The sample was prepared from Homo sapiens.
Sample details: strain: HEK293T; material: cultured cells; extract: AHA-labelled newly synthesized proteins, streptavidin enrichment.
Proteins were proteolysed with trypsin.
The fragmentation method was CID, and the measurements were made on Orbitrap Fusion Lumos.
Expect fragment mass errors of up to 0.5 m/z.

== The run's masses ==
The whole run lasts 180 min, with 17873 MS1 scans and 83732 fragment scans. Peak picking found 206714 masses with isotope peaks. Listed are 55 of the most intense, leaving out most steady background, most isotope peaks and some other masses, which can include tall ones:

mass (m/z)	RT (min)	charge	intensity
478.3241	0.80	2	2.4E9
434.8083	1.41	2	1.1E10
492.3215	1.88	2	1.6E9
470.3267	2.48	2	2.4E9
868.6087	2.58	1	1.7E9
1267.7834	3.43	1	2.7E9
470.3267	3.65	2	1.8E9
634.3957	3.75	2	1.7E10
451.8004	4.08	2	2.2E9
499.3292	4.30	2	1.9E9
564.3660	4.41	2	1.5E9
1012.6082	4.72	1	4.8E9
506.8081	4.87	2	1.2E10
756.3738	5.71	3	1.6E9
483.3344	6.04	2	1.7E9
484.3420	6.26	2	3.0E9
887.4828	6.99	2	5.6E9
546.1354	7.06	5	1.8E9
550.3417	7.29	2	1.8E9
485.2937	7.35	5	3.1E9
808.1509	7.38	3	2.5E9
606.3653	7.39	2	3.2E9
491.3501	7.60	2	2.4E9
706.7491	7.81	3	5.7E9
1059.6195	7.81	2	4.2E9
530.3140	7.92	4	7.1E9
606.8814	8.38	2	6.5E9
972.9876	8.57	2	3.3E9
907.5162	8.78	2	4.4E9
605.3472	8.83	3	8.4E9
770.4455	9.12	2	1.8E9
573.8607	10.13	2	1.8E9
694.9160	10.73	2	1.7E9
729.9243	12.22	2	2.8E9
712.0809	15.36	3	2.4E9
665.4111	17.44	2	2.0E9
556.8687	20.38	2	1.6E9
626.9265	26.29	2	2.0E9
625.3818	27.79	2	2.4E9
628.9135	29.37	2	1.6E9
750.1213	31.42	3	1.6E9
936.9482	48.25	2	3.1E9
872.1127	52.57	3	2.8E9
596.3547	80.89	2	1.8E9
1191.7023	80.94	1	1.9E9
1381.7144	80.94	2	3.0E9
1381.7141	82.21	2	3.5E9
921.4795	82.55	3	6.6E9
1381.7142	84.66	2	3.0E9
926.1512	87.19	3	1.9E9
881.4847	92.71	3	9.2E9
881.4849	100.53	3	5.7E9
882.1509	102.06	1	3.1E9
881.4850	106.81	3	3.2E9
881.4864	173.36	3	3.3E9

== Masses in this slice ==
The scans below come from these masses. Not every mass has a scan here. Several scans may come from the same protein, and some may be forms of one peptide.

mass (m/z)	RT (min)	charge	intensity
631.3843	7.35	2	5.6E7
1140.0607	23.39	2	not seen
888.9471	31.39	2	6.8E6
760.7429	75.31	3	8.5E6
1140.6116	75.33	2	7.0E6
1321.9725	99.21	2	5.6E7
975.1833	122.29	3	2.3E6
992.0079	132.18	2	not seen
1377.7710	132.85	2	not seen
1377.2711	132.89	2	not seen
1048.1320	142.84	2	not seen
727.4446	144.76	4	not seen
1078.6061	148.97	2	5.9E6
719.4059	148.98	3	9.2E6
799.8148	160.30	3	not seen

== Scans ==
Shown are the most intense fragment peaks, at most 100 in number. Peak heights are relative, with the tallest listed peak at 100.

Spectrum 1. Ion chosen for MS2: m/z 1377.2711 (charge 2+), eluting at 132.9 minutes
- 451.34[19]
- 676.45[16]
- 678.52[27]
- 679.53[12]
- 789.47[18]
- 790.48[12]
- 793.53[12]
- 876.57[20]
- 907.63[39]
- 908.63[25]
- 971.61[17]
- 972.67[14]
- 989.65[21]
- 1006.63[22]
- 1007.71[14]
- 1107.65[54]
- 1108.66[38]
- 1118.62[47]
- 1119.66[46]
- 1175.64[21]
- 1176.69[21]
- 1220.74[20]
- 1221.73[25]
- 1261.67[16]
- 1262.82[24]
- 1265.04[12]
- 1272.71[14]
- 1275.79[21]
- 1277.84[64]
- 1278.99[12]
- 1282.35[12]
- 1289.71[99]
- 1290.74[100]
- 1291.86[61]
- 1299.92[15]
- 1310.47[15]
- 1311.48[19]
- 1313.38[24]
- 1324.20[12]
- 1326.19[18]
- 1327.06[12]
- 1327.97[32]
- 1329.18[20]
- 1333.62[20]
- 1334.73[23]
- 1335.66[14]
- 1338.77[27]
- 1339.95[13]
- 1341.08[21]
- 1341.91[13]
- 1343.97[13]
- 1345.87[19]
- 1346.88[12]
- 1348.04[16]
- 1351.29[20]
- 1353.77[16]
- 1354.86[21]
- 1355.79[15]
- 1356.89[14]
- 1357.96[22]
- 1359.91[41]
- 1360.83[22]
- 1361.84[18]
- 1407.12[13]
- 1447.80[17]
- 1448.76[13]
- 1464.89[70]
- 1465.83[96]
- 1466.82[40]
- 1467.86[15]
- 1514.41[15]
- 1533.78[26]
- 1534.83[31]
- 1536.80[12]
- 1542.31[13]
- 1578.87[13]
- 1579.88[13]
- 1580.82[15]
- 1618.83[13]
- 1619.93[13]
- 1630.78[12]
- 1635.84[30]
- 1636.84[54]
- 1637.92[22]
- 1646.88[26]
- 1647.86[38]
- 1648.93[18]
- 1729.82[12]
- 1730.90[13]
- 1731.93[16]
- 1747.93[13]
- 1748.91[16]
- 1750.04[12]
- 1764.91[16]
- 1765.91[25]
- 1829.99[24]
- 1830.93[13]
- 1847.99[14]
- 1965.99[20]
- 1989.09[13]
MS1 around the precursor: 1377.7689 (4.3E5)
Fragment assignments: 451.34 (y(1)+), 676.45 (b(3)+), 678.52 (y(3)+), 679.53 (y(3)+ isotope), 789.47 (b(4)+), 793.53 (y(4)+), 876.57 (b(5)+), 907.63 (y(5)+), 908.63 (y(5)+ isotope), 971.61 (b(6)-H2O+), 989.65 (b(6)+), 1006.63 (y(6)+), 1007.71 (y(6)+ isotope), 1107.65 (y(7)+), 1108.66 (y(7)+ isotope), 1118.62 (b(7)+), 1175.64 (b(8)+), 1220.74 (y(8)+), 1261.67 (a(9)+), 1272.71 (b(9)-NH3+), 1289.71 (b(9)+), 1290.74 (b(9)+ isotope), 1447.80 (y(10)-NH3+), 1448.76 (y(10)-NH3+ isotope), 1464.89 (y(10)+), 1533.78 (b(11)+), 1534.83 (b(11)+ isotope), 1578.87 (y(11)+), 1579.88 (y(11)+ isotope), 1635.84 (y(12)+), 1646.88 (b(12)+), 1747.93 (b(13)+), 1748.91 (b(13)+ isotope), 1764.91 (y(13)+), 1829.99 (b(14)-NH3+), 1830.93 (b(14)-NH3+ isotope)
Interpretation: [+304.2071]-LEELSLEGNPFLTVNDNLK[+304.2071]
Match probability: 90%

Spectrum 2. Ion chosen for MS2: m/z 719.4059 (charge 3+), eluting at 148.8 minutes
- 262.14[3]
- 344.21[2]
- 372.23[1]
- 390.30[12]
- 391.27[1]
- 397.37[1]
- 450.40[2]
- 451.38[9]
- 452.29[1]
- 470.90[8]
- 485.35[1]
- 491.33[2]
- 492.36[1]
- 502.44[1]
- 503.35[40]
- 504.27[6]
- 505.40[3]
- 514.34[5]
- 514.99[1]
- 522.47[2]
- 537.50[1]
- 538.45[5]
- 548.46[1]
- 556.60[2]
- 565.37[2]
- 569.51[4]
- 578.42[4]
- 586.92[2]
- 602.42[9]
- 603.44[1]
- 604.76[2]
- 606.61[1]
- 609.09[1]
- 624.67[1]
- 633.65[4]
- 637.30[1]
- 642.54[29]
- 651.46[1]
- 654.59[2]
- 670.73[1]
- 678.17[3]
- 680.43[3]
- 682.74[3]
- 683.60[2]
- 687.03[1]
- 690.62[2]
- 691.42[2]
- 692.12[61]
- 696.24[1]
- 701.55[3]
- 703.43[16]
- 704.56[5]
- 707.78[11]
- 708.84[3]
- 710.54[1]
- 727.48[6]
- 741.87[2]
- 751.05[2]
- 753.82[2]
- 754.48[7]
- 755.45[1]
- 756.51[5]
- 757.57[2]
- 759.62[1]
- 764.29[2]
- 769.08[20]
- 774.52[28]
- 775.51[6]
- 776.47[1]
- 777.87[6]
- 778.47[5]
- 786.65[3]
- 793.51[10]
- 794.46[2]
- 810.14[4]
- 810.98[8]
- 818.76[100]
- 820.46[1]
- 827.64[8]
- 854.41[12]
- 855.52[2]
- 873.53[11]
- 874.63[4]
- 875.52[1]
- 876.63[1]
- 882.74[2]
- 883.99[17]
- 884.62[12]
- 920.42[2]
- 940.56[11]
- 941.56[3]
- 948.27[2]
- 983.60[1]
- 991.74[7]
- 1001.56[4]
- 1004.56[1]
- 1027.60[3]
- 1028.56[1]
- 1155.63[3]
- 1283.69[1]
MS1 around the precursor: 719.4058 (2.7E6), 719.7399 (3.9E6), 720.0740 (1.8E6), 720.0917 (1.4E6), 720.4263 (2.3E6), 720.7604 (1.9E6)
Fragment assignments: 262.14 (y(2)+), 390.30 (y(3)+), 391.27 (y(3)+ isotope), 503.35 (y(4)+), 504.27 (y(4)+ isotope), 602.42 (y(5)+), 603.44 (y(5)+ isotope), 642.54 (b(8)++), 680.43 (b(3)+), 692.12 (b(9)++), 703.43 (y(6)+), 704.56 (y(6)+ isotope), 727.48 (b(10)++), 756.51 (y(7)-H2O+), 757.57 (y(7)-H2O+ isotope), 769.08 (b(11)-H2O++), 774.52 (y(7)+), 793.51 (b(4)+), 794.46 (b(4)+ isotope), 818.76 (b(12)-H2O++), 827.64 (b(12)++), 873.53 (y(8)+), 874.63 (y(8)+ isotope), 883.99 (b(13)++), 940.56 (b(5)+), 941.56 (b(5)+ isotope), 991.74 (b(15)++), 1001.56 (y(9)+), 1027.60 (b(6)+), 1028.56 (b(6)+ isotope), 1155.63 (b(7)+)
Interpretation: [+304.2071]-LFDIFSQQVATVIQSR
Match probability: 99%

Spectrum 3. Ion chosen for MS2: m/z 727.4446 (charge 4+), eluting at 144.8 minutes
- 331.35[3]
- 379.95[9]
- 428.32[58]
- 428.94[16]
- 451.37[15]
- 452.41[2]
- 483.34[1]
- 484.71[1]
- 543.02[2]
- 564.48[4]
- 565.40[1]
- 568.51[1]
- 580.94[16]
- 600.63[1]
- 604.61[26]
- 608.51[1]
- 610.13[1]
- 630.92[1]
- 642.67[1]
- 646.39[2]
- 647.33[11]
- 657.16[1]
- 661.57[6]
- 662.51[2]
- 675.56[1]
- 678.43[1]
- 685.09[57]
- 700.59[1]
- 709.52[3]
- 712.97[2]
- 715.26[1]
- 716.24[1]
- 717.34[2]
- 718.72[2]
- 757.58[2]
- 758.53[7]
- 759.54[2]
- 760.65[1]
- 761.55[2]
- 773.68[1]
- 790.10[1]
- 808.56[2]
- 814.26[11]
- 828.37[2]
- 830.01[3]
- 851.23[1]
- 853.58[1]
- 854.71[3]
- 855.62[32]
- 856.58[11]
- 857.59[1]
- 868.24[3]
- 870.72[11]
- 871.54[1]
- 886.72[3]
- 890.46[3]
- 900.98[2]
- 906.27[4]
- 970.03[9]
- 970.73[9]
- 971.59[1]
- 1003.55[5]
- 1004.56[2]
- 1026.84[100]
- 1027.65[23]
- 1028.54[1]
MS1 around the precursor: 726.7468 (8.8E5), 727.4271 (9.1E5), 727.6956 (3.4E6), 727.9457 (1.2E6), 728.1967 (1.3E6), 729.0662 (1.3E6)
Fragment assignments: 331.35 (y(3)++), 379.95 (y(4)++), 428.32 (y(5)++), 451.37 (y(1)+), 452.41 (y(1)+ isotope), 564.48 (y(2)+), 565.40 (y(2)+ isotope), 661.57 (y(3)+), 662.51 (y(3)+ isotope), 758.53 (y(4)+), 759.54 (y(4)+ isotope), 814.26 (b(12)++), 855.62 (y(5)+), 856.58 (y(5)+ isotope), 870.72 (b(13)++), 906.27 (b(14)++), 970.03 (b(15)++), 1026.84 (b(16)++)
Interpretation: [+304.2071]-TLVAVERPLDDIIAQLPPPIK[+304.2071]
Match probability: 99%

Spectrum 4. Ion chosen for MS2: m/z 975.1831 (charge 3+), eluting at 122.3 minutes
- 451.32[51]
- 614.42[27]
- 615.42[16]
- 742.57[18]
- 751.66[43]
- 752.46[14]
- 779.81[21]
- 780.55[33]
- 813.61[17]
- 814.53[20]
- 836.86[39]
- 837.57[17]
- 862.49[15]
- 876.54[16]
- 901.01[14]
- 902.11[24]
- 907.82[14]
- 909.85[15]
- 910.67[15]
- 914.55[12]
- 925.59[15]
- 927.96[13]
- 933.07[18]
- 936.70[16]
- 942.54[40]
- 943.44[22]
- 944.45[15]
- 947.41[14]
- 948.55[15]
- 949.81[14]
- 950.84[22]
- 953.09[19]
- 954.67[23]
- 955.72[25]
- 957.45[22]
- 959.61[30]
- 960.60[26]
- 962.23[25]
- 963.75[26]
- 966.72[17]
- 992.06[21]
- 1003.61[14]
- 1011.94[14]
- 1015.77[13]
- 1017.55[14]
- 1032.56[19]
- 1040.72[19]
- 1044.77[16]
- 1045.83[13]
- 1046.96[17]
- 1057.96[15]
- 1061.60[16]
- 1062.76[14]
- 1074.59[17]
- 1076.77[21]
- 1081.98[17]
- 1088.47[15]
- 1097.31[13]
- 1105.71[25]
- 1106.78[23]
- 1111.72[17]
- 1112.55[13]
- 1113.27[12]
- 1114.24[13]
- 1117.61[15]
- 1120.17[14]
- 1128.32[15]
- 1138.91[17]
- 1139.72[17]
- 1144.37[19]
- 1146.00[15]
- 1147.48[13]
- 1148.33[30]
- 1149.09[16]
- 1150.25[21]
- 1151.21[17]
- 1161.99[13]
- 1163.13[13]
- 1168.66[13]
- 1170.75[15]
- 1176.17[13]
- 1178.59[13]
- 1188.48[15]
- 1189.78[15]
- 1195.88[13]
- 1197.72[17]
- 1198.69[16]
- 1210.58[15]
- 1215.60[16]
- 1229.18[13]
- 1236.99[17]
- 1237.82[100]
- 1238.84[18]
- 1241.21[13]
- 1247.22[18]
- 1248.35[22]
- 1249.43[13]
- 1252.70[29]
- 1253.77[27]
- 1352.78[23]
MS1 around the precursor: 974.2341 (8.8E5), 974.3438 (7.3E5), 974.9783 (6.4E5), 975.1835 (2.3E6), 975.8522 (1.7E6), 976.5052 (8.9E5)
Fragment assignments: 451.32 (y(1)+), 614.42 (y(2)+), 742.57 (y(3)+ or b(12)-H2O++), 751.66 (b(12)++), 836.86 (b(14)++), 925.59 (y(13)++ or y(5)-NH3+), 942.54 (y(5)+), 943.44 (y(5)+ isotope), 1003.61 (b(7)+), 1074.59 (b(8)+), 1105.71 (y(6)+), 1176.17 (y(18)++), 1252.70 (y(7)+), 1253.77 (y(7)+ isotope)
Interpretation: [+304.2071]-NGPSLTEALENAGIFYEAQYK[+304.2071]
Match probability: 90%

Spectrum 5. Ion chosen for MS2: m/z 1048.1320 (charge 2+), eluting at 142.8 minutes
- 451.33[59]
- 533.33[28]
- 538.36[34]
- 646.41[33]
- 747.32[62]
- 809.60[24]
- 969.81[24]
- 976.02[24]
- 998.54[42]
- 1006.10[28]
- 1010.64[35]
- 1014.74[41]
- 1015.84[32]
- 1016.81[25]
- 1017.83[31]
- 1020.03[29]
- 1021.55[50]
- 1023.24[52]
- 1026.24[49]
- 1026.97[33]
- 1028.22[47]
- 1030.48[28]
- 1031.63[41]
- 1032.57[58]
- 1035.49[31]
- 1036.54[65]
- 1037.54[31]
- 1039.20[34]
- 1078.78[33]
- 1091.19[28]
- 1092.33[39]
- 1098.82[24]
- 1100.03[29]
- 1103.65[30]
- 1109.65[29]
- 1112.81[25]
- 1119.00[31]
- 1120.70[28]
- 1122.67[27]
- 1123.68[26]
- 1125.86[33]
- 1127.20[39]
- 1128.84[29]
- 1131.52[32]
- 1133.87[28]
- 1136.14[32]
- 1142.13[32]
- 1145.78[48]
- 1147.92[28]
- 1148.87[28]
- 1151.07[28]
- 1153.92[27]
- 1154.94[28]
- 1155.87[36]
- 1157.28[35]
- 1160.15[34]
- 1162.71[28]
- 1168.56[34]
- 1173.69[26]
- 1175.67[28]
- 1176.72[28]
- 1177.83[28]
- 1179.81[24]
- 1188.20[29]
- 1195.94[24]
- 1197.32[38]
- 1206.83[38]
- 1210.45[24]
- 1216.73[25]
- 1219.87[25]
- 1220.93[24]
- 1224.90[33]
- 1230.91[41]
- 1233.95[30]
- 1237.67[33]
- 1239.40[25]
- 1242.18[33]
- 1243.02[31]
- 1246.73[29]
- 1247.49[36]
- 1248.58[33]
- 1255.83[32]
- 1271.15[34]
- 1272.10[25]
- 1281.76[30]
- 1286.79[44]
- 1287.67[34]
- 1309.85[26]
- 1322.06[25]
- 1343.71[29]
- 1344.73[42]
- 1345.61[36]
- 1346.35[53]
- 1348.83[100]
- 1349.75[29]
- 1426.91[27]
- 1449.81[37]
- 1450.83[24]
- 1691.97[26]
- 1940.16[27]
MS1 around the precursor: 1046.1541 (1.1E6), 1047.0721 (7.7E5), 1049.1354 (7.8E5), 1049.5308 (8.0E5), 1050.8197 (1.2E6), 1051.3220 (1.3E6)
Fragment assignments: 451.33 (y(1)+), 533.33 (b(2)+), 538.36 (y(2)+), 646.41 (b(3)+), 809.60 (y(5)+), 1035.49 (y(7)+), 1039.20 (precursor-H2O++), 1122.67 (y(8)+), 1173.69 (b(8)+), 1286.79 (b(9)+), 1287.67 (b(9)+ isotope), 1348.83 (y(10)+), 1349.75 (y(10)+ isotope), 1426.91 (b(11)-H2O+), 1449.81 (y(11)+), 1450.83 (y(11)+ isotope), 1691.97 (y(13)+)
Interpretation: [+304.2071]-VEITPESILSALSK[+304.2071]
Match probability: 99%

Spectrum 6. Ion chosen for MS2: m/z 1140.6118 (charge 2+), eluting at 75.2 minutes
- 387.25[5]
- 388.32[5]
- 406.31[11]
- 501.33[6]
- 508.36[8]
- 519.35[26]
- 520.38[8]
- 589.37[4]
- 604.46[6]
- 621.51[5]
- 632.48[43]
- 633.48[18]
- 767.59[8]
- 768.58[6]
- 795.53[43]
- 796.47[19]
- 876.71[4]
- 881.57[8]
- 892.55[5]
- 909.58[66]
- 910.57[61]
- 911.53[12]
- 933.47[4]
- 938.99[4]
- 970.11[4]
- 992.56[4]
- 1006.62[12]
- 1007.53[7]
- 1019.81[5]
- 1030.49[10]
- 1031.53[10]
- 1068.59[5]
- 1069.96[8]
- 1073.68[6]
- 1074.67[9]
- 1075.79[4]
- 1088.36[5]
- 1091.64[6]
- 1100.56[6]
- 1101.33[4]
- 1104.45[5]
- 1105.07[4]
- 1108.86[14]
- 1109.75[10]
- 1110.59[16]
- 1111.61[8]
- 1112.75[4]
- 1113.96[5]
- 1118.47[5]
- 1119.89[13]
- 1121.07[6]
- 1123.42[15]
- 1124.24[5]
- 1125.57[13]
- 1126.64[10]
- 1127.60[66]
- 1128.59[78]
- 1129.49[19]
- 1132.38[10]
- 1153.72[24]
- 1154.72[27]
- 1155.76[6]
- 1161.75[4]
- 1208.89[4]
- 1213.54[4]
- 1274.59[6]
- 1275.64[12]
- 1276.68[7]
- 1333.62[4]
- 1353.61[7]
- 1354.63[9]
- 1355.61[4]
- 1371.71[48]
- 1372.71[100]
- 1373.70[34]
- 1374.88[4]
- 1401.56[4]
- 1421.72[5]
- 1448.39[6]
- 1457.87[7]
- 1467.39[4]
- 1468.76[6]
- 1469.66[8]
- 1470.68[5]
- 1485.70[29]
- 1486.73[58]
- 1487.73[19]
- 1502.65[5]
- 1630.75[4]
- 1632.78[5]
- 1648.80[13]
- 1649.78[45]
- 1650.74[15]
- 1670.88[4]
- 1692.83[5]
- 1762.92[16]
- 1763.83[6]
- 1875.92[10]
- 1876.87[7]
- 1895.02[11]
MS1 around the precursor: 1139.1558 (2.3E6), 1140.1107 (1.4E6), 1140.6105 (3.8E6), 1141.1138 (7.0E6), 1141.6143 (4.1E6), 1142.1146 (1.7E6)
Fragment assignments: 387.25 (y(3)+), 406.31 (b(1)+), 501.33 (b(2)-H2O+), 519.35 (b(2)+), 520.38 (b(2)+ isotope), 589.37 (y(5)+), 604.46 (a(3)+), 632.48 (b(3)+), 633.48 (b(3)+ isotope), 767.59 (a(4)+), 795.53 (b(4)+), 796.47 (b(4)+ isotope), 892.55 (b(5)-NH3+), 909.58 (b(5)+), 933.47 (y(8)+), 1006.62 (b(6)+), 1007.53 (b(6)+ isotope), 1030.49 (y(9)+), 1110.59 (y(10)-NH3+), 1111.61 (y(10)-NH3+ isotope), 1127.60 (y(10)+), 1153.72 (b(7)+), 1274.59 (y(11)+), 1353.61 (y(12)-H2O+), 1354.63 (y(12)-NH3+), 1355.61 (y(12)-NH3+ isotope), 1371.71 (y(12)+), 1468.76 (y(13)-NH3+), 1485.70 (y(13)+), 1630.75 (y(14)-H2O+), 1648.80 (y(14)+), 1875.92 (b(14)-H2O+)
Interpretation: [+304.2071]-TLLYNPFPPTNESDVIR
Match probability: 99%

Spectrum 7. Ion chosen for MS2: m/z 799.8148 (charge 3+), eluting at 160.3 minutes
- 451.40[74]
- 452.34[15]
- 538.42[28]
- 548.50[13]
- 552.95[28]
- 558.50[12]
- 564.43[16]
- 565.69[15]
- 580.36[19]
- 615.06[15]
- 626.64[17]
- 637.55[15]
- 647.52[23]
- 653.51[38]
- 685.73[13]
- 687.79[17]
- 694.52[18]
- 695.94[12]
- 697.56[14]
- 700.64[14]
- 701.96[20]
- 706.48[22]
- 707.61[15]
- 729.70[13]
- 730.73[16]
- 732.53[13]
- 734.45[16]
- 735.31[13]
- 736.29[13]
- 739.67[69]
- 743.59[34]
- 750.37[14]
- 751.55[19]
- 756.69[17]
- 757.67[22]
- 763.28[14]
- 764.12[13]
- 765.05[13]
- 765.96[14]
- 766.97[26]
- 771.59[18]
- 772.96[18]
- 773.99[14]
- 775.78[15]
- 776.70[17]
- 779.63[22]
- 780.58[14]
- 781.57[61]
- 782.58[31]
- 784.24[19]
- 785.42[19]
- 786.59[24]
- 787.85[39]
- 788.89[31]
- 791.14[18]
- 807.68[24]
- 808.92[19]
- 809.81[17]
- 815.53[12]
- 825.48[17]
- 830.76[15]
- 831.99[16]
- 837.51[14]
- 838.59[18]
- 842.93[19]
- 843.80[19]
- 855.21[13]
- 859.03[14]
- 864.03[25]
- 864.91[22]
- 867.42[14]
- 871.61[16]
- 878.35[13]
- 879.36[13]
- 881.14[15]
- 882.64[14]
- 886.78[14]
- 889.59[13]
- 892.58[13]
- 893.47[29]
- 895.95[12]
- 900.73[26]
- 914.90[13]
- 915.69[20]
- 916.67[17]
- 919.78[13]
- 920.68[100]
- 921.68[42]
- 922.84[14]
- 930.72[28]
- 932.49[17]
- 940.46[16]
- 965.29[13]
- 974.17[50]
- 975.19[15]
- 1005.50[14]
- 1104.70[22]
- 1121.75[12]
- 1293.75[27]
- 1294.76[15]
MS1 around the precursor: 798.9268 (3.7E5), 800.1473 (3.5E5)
Fragment assignments: 451.40 (y(1)+), 452.34 (y(1)+ isotope), 538.42 (y(2)+), 552.95 (y(7)++), 626.64 (y(8)++), 647.52 (b(8)++), 653.51 (y(3)+), 694.52 (b(3)+), 695.94 (b(9)++), 739.67 (y(10)++), 743.59 (b(10)-H2O++), 781.57 (y(4)+), 782.58 (y(4)+ isotope), 807.68 (b(4)+), 920.68 (b(5)+), 921.68 (b(5)+ isotope), 930.72 (b(13)++), 974.17 (b(14)++), 1104.70 (y(7)+), 1293.75 (b(8)+), 1294.76 (b(8)+ isotope)
Interpretation: [+304.2071]-IYLILPEFPLLQDSK[+304.2071]
Match probability: 99%

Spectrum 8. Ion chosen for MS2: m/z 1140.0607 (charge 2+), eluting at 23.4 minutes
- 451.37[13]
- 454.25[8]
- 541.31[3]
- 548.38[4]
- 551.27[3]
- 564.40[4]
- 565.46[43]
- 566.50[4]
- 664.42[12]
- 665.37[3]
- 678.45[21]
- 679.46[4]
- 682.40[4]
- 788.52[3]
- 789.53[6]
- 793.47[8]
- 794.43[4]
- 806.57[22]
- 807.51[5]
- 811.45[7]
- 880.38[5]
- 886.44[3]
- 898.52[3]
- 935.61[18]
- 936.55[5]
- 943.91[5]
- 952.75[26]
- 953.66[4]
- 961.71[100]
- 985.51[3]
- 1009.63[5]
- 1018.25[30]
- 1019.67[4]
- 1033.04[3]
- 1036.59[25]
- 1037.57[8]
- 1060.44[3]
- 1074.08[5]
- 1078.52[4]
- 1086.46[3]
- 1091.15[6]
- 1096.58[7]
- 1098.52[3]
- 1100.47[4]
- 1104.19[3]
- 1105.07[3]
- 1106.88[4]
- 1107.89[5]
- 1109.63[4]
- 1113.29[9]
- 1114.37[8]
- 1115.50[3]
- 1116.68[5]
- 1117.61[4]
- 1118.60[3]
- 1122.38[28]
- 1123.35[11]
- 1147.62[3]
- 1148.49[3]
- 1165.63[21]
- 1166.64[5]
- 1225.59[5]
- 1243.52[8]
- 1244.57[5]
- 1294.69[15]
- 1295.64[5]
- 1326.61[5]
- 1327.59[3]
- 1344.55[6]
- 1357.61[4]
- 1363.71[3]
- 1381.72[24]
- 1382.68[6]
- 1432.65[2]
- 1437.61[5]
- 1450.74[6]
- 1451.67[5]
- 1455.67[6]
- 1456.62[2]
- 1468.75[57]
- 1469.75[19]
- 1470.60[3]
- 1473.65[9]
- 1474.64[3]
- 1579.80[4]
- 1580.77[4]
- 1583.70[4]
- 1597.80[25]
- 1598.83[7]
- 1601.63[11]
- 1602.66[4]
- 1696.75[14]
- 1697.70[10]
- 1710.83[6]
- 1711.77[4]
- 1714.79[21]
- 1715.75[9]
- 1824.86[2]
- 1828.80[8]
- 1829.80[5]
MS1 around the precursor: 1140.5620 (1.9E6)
Fragment assignments: 451.37 (y(1)+), 541.31 (a(5)+), 548.38 (y(2)-NH3+), 551.27 (b(5)-H2O+), 565.46 (y(2)+), 566.50 (y(2)+ isotope), 664.42 (b(6)-H2O+), 678.45 (y(3)+), 679.46 (y(3)+ isotope), 682.40 (b(6)+), 788.52 (y(4)-H2O+), 789.53 (y(4)-NH3+), 793.47 (b(7)-H2O+), 806.57 (y(4)+), 807.51 (y(4)+ isotope), 811.45 (b(7)+), 880.38 (b(8)-H2O+), 898.52 (b(8)+), 935.61 (y(5)+), 936.55 (y(5)+ isotope), 952.75 (y(14)-H2O++), 961.71 (y(14)++), 985.51 (b(9)+), 1018.25 (y(15)++), 1019.67 (y(6)-NH3+), 1036.59 (y(6)+), 1037.57 (y(6)+ isotope), 1096.58 (b(10)-H2O+), 1147.62 (y(7)-H2O+), 1148.49 (y(7)-H2O+ isotope), 1165.63 (y(7)+), 1166.64 (y(7)+ isotope), 1225.59 (b(11)-H2O+), 1243.52 (b(11)+), 1244.57 (b(11)+ isotope), 1294.69 (y(8)+), 1295.64 (y(8)+ isotope), 1326.61 (b(12)-H2O+), 1344.55 (b(12)+), 1363.71 (y(9)-H2O+), 1381.72 (y(9)+), 1382.68 (y(9)+ isotope), 1450.74 (y(10)-H2O+), 1455.67 (b(13)-H2O+), 1468.75 (y(10)+), 1469.75 (y(10)+ isotope), 1473.65 (b(13)+), 1474.64 (b(13)+ isotope), 1579.80 (y(11)-H2O+), 1583.70 (b(14)-H2O+), 1597.80 (y(11)+), 1598.83 (y(11)+ isotope), 1601.63 (b(14)+), 1602.66 (b(14)+ isotope), 1696.75 (b(15)-H2O+), 1697.70 (b(15)-H2O+ isotope), 1710.83 (y(12)+), 1711.77 (y(12)+ isotope), 1714.79 (b(15)+), 1715.75 (b(15)+ isotope), 1824.86 (y(13)+), 1828.80 (b(16)+), 1829.80 (b(16)+ isotope)
Interpretation: EDLPNLESSEETEQINK[+304.2071]
Match probability: 99%

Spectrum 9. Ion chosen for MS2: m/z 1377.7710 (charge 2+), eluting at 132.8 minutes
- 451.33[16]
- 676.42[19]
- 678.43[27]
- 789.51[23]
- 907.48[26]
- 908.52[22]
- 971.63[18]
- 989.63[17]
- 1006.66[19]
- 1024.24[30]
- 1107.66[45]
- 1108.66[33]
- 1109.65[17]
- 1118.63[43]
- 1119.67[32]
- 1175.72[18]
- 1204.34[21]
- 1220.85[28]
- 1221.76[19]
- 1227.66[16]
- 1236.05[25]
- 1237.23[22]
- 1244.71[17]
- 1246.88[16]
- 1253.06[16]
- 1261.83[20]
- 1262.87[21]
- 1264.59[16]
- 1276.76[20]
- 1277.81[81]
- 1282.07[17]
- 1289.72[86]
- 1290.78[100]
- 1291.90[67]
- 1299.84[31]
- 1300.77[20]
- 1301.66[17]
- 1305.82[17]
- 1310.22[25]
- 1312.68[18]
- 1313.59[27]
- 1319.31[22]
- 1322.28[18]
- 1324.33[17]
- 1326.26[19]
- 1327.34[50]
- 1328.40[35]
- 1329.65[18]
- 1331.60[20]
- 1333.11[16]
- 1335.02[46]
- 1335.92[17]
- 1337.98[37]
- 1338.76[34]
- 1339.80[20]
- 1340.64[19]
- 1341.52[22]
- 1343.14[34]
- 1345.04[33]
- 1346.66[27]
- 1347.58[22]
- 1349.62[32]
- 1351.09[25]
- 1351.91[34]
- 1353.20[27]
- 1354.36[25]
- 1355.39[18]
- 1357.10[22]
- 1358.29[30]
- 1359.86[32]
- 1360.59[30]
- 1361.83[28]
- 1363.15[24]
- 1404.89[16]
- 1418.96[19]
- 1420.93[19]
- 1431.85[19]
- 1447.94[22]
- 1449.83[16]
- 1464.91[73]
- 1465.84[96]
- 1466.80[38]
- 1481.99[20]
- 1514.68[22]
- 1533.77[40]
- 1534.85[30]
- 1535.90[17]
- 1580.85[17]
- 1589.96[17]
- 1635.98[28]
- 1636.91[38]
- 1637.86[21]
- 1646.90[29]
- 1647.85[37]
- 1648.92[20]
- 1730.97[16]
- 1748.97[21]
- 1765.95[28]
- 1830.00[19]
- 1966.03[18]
Relative to scan 1, this peptide measures about 1.00 Da heavier. Recurring here: that scan's b(8)+, y(1)+, y(3)+, y(5)+, y(6)+, y(7)+, y(8)+ and y(10)+.
Fragment assignments: 451.33 (y(1)+), 676.42 (b(3)+), 678.43 (y(3)+), 789.51 (b(4)+), 907.48 (y(5)+), 971.63 (b(6)-H2O+), 989.63 (b(6)+), 1006.66 (y(6)+), 1107.66 (y(7)+), 1108.66 (y(7)+ isotope), 1118.63 (b(7)+), 1119.67 (b(7)+ isotope), 1175.72 (b(8)+), 1220.85 (y(8)+), 1221.76 (y(8)+ isotope), 1290.78 (b(9)+), 1291.90 (b(9)+ isotope), 1464.91 (y(10)+), 1636.91 (y(12)+), 1637.86 (y(12)+ isotope), 1647.85 (b(12)+), 1648.92 (b(12)+ isotope), 1730.97 (b(13)-H2O+), 1748.97 (b(13)+), 1765.95 (y(13)+), 1830.00 (b(14)-H2O+), 1966.03 (y(15)+)
Interpretation: [+304.2071]-LEELSLEGN[+0.9840]PFLTVNDNLK[+304.2071]
Match probability: 85%
Other candidates: something unlisted (confidence 15%)

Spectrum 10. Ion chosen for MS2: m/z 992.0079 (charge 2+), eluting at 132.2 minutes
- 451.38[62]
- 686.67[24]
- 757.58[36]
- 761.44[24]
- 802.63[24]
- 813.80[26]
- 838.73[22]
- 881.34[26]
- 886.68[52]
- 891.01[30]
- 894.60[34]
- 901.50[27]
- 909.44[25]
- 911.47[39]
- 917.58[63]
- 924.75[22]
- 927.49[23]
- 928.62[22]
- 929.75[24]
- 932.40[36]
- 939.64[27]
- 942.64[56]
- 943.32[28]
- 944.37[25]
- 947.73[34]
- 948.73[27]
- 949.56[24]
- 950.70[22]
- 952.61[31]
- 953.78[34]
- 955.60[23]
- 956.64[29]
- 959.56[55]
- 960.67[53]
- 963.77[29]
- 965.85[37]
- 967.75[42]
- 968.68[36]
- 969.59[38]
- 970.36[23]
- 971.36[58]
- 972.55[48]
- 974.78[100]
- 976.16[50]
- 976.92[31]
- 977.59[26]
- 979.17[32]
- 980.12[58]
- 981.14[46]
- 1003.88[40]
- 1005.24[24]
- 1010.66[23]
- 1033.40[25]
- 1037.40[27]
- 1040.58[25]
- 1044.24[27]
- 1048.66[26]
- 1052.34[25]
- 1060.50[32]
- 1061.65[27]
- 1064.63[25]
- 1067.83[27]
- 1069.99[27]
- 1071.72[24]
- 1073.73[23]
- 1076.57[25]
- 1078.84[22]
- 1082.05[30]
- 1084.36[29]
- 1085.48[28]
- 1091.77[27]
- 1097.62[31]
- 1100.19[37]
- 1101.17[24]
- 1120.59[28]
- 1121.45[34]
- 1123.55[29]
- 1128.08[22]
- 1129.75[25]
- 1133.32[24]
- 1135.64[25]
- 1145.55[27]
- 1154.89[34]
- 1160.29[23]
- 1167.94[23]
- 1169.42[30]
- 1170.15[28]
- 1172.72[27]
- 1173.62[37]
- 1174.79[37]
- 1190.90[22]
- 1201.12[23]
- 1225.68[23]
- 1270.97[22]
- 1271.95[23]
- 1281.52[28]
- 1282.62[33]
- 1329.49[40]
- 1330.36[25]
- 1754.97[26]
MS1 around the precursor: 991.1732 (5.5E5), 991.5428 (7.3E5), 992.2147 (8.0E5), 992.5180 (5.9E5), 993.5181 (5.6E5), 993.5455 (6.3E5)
Fragment assignments: nothing assigned
Interpretation: unidentified

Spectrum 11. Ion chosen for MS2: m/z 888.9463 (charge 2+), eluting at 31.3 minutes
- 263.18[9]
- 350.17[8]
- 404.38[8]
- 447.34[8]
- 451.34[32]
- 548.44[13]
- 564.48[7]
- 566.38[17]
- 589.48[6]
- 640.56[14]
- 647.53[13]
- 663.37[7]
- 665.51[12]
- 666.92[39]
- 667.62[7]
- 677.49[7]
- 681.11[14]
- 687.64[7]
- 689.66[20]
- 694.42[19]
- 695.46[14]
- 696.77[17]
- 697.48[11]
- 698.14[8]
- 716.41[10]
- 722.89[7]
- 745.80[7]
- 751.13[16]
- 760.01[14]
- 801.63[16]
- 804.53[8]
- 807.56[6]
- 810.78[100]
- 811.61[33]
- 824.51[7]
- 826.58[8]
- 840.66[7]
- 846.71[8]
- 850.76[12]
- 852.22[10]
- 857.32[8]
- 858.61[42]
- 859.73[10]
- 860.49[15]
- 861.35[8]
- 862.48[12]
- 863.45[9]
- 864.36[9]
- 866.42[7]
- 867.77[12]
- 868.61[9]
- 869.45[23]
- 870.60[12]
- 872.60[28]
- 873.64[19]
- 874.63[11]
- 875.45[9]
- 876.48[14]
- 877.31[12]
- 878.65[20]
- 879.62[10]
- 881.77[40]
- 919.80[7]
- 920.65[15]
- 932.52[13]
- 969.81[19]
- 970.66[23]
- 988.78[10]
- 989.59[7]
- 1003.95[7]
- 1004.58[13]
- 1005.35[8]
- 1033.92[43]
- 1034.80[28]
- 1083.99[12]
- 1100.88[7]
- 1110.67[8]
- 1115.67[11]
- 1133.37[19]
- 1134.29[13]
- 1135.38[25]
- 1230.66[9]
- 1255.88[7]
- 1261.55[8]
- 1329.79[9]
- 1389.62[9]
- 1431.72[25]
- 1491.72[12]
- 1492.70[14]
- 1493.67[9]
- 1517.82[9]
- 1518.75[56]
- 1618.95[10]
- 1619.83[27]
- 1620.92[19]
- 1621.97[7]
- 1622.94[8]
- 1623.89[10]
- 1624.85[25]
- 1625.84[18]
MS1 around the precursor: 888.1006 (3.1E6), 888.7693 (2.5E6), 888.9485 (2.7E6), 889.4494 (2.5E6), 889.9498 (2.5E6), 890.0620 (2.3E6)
Fragment assignments: nothing assigned
Interpretation: none found

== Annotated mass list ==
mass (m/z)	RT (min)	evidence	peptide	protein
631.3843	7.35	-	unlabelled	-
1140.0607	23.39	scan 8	EDLPNLESSEETEQINK[+304.2071]	VPS35
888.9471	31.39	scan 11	unlabelled	-
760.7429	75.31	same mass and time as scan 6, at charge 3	[+304.2071]-TLLYNPFPPTNESDVIR	UTP4
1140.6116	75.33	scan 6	[+304.2071]-TLLYNPFPPTNESDVIR	UTP4
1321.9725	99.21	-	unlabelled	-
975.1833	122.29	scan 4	[+304.2071]-NGPSLTEALENAGIFYEAQYK[+304.2071]	RPRD2
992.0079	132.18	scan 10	unlabelled	-
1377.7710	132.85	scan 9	[+304.2071]-LEELSLEGN[+0.9840]PFLTVNDNLK[+304.2071]	LRWD1
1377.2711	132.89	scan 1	[+304.2071]-LEELSLEGNPFLTVNDNLK[+304.2071]	LRWD1
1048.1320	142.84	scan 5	[+304.2071]-VEITPESILSALSK[+304.2071]	RPRD2
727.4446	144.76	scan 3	[+304.2071]-TLVAVERPLDDIIAQLPPPIK[+304.2071]	UTP4
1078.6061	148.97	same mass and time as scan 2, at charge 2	[+304.2071]-LFDIFSQQVATVIQSR	VPS35
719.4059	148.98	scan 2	[+304.2071]-LFDIFSQQVATVIQSR	VPS35
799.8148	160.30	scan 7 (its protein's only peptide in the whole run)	[+304.2071]-IYLILPEFPLLQDSK[+304.2071]	HERC3 (rests on one peptide)

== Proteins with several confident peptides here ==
- Scans 2 and 8: 2 peptides of Vacuolar protein sorting-associated protein 35 (VPS35, Q96QK1). These scans cover residues 324-339 and 752-768 of its 796 residues.
- Scans 3 and 6: 2 peptides of U3 small nucleolar RNA-associated protein 4 homolog (UTP4, Q969X6). These scans cover residues 618-634 and 660-680 of its 686 residues.
- Scans 4 and 5: 2 peptides of Regulation of nuclear pre-mRNA domain-containing protein 2 (RPRD2, Q5VT52). These scans cover residues 263-283 and 514-527 of its 1461 residues.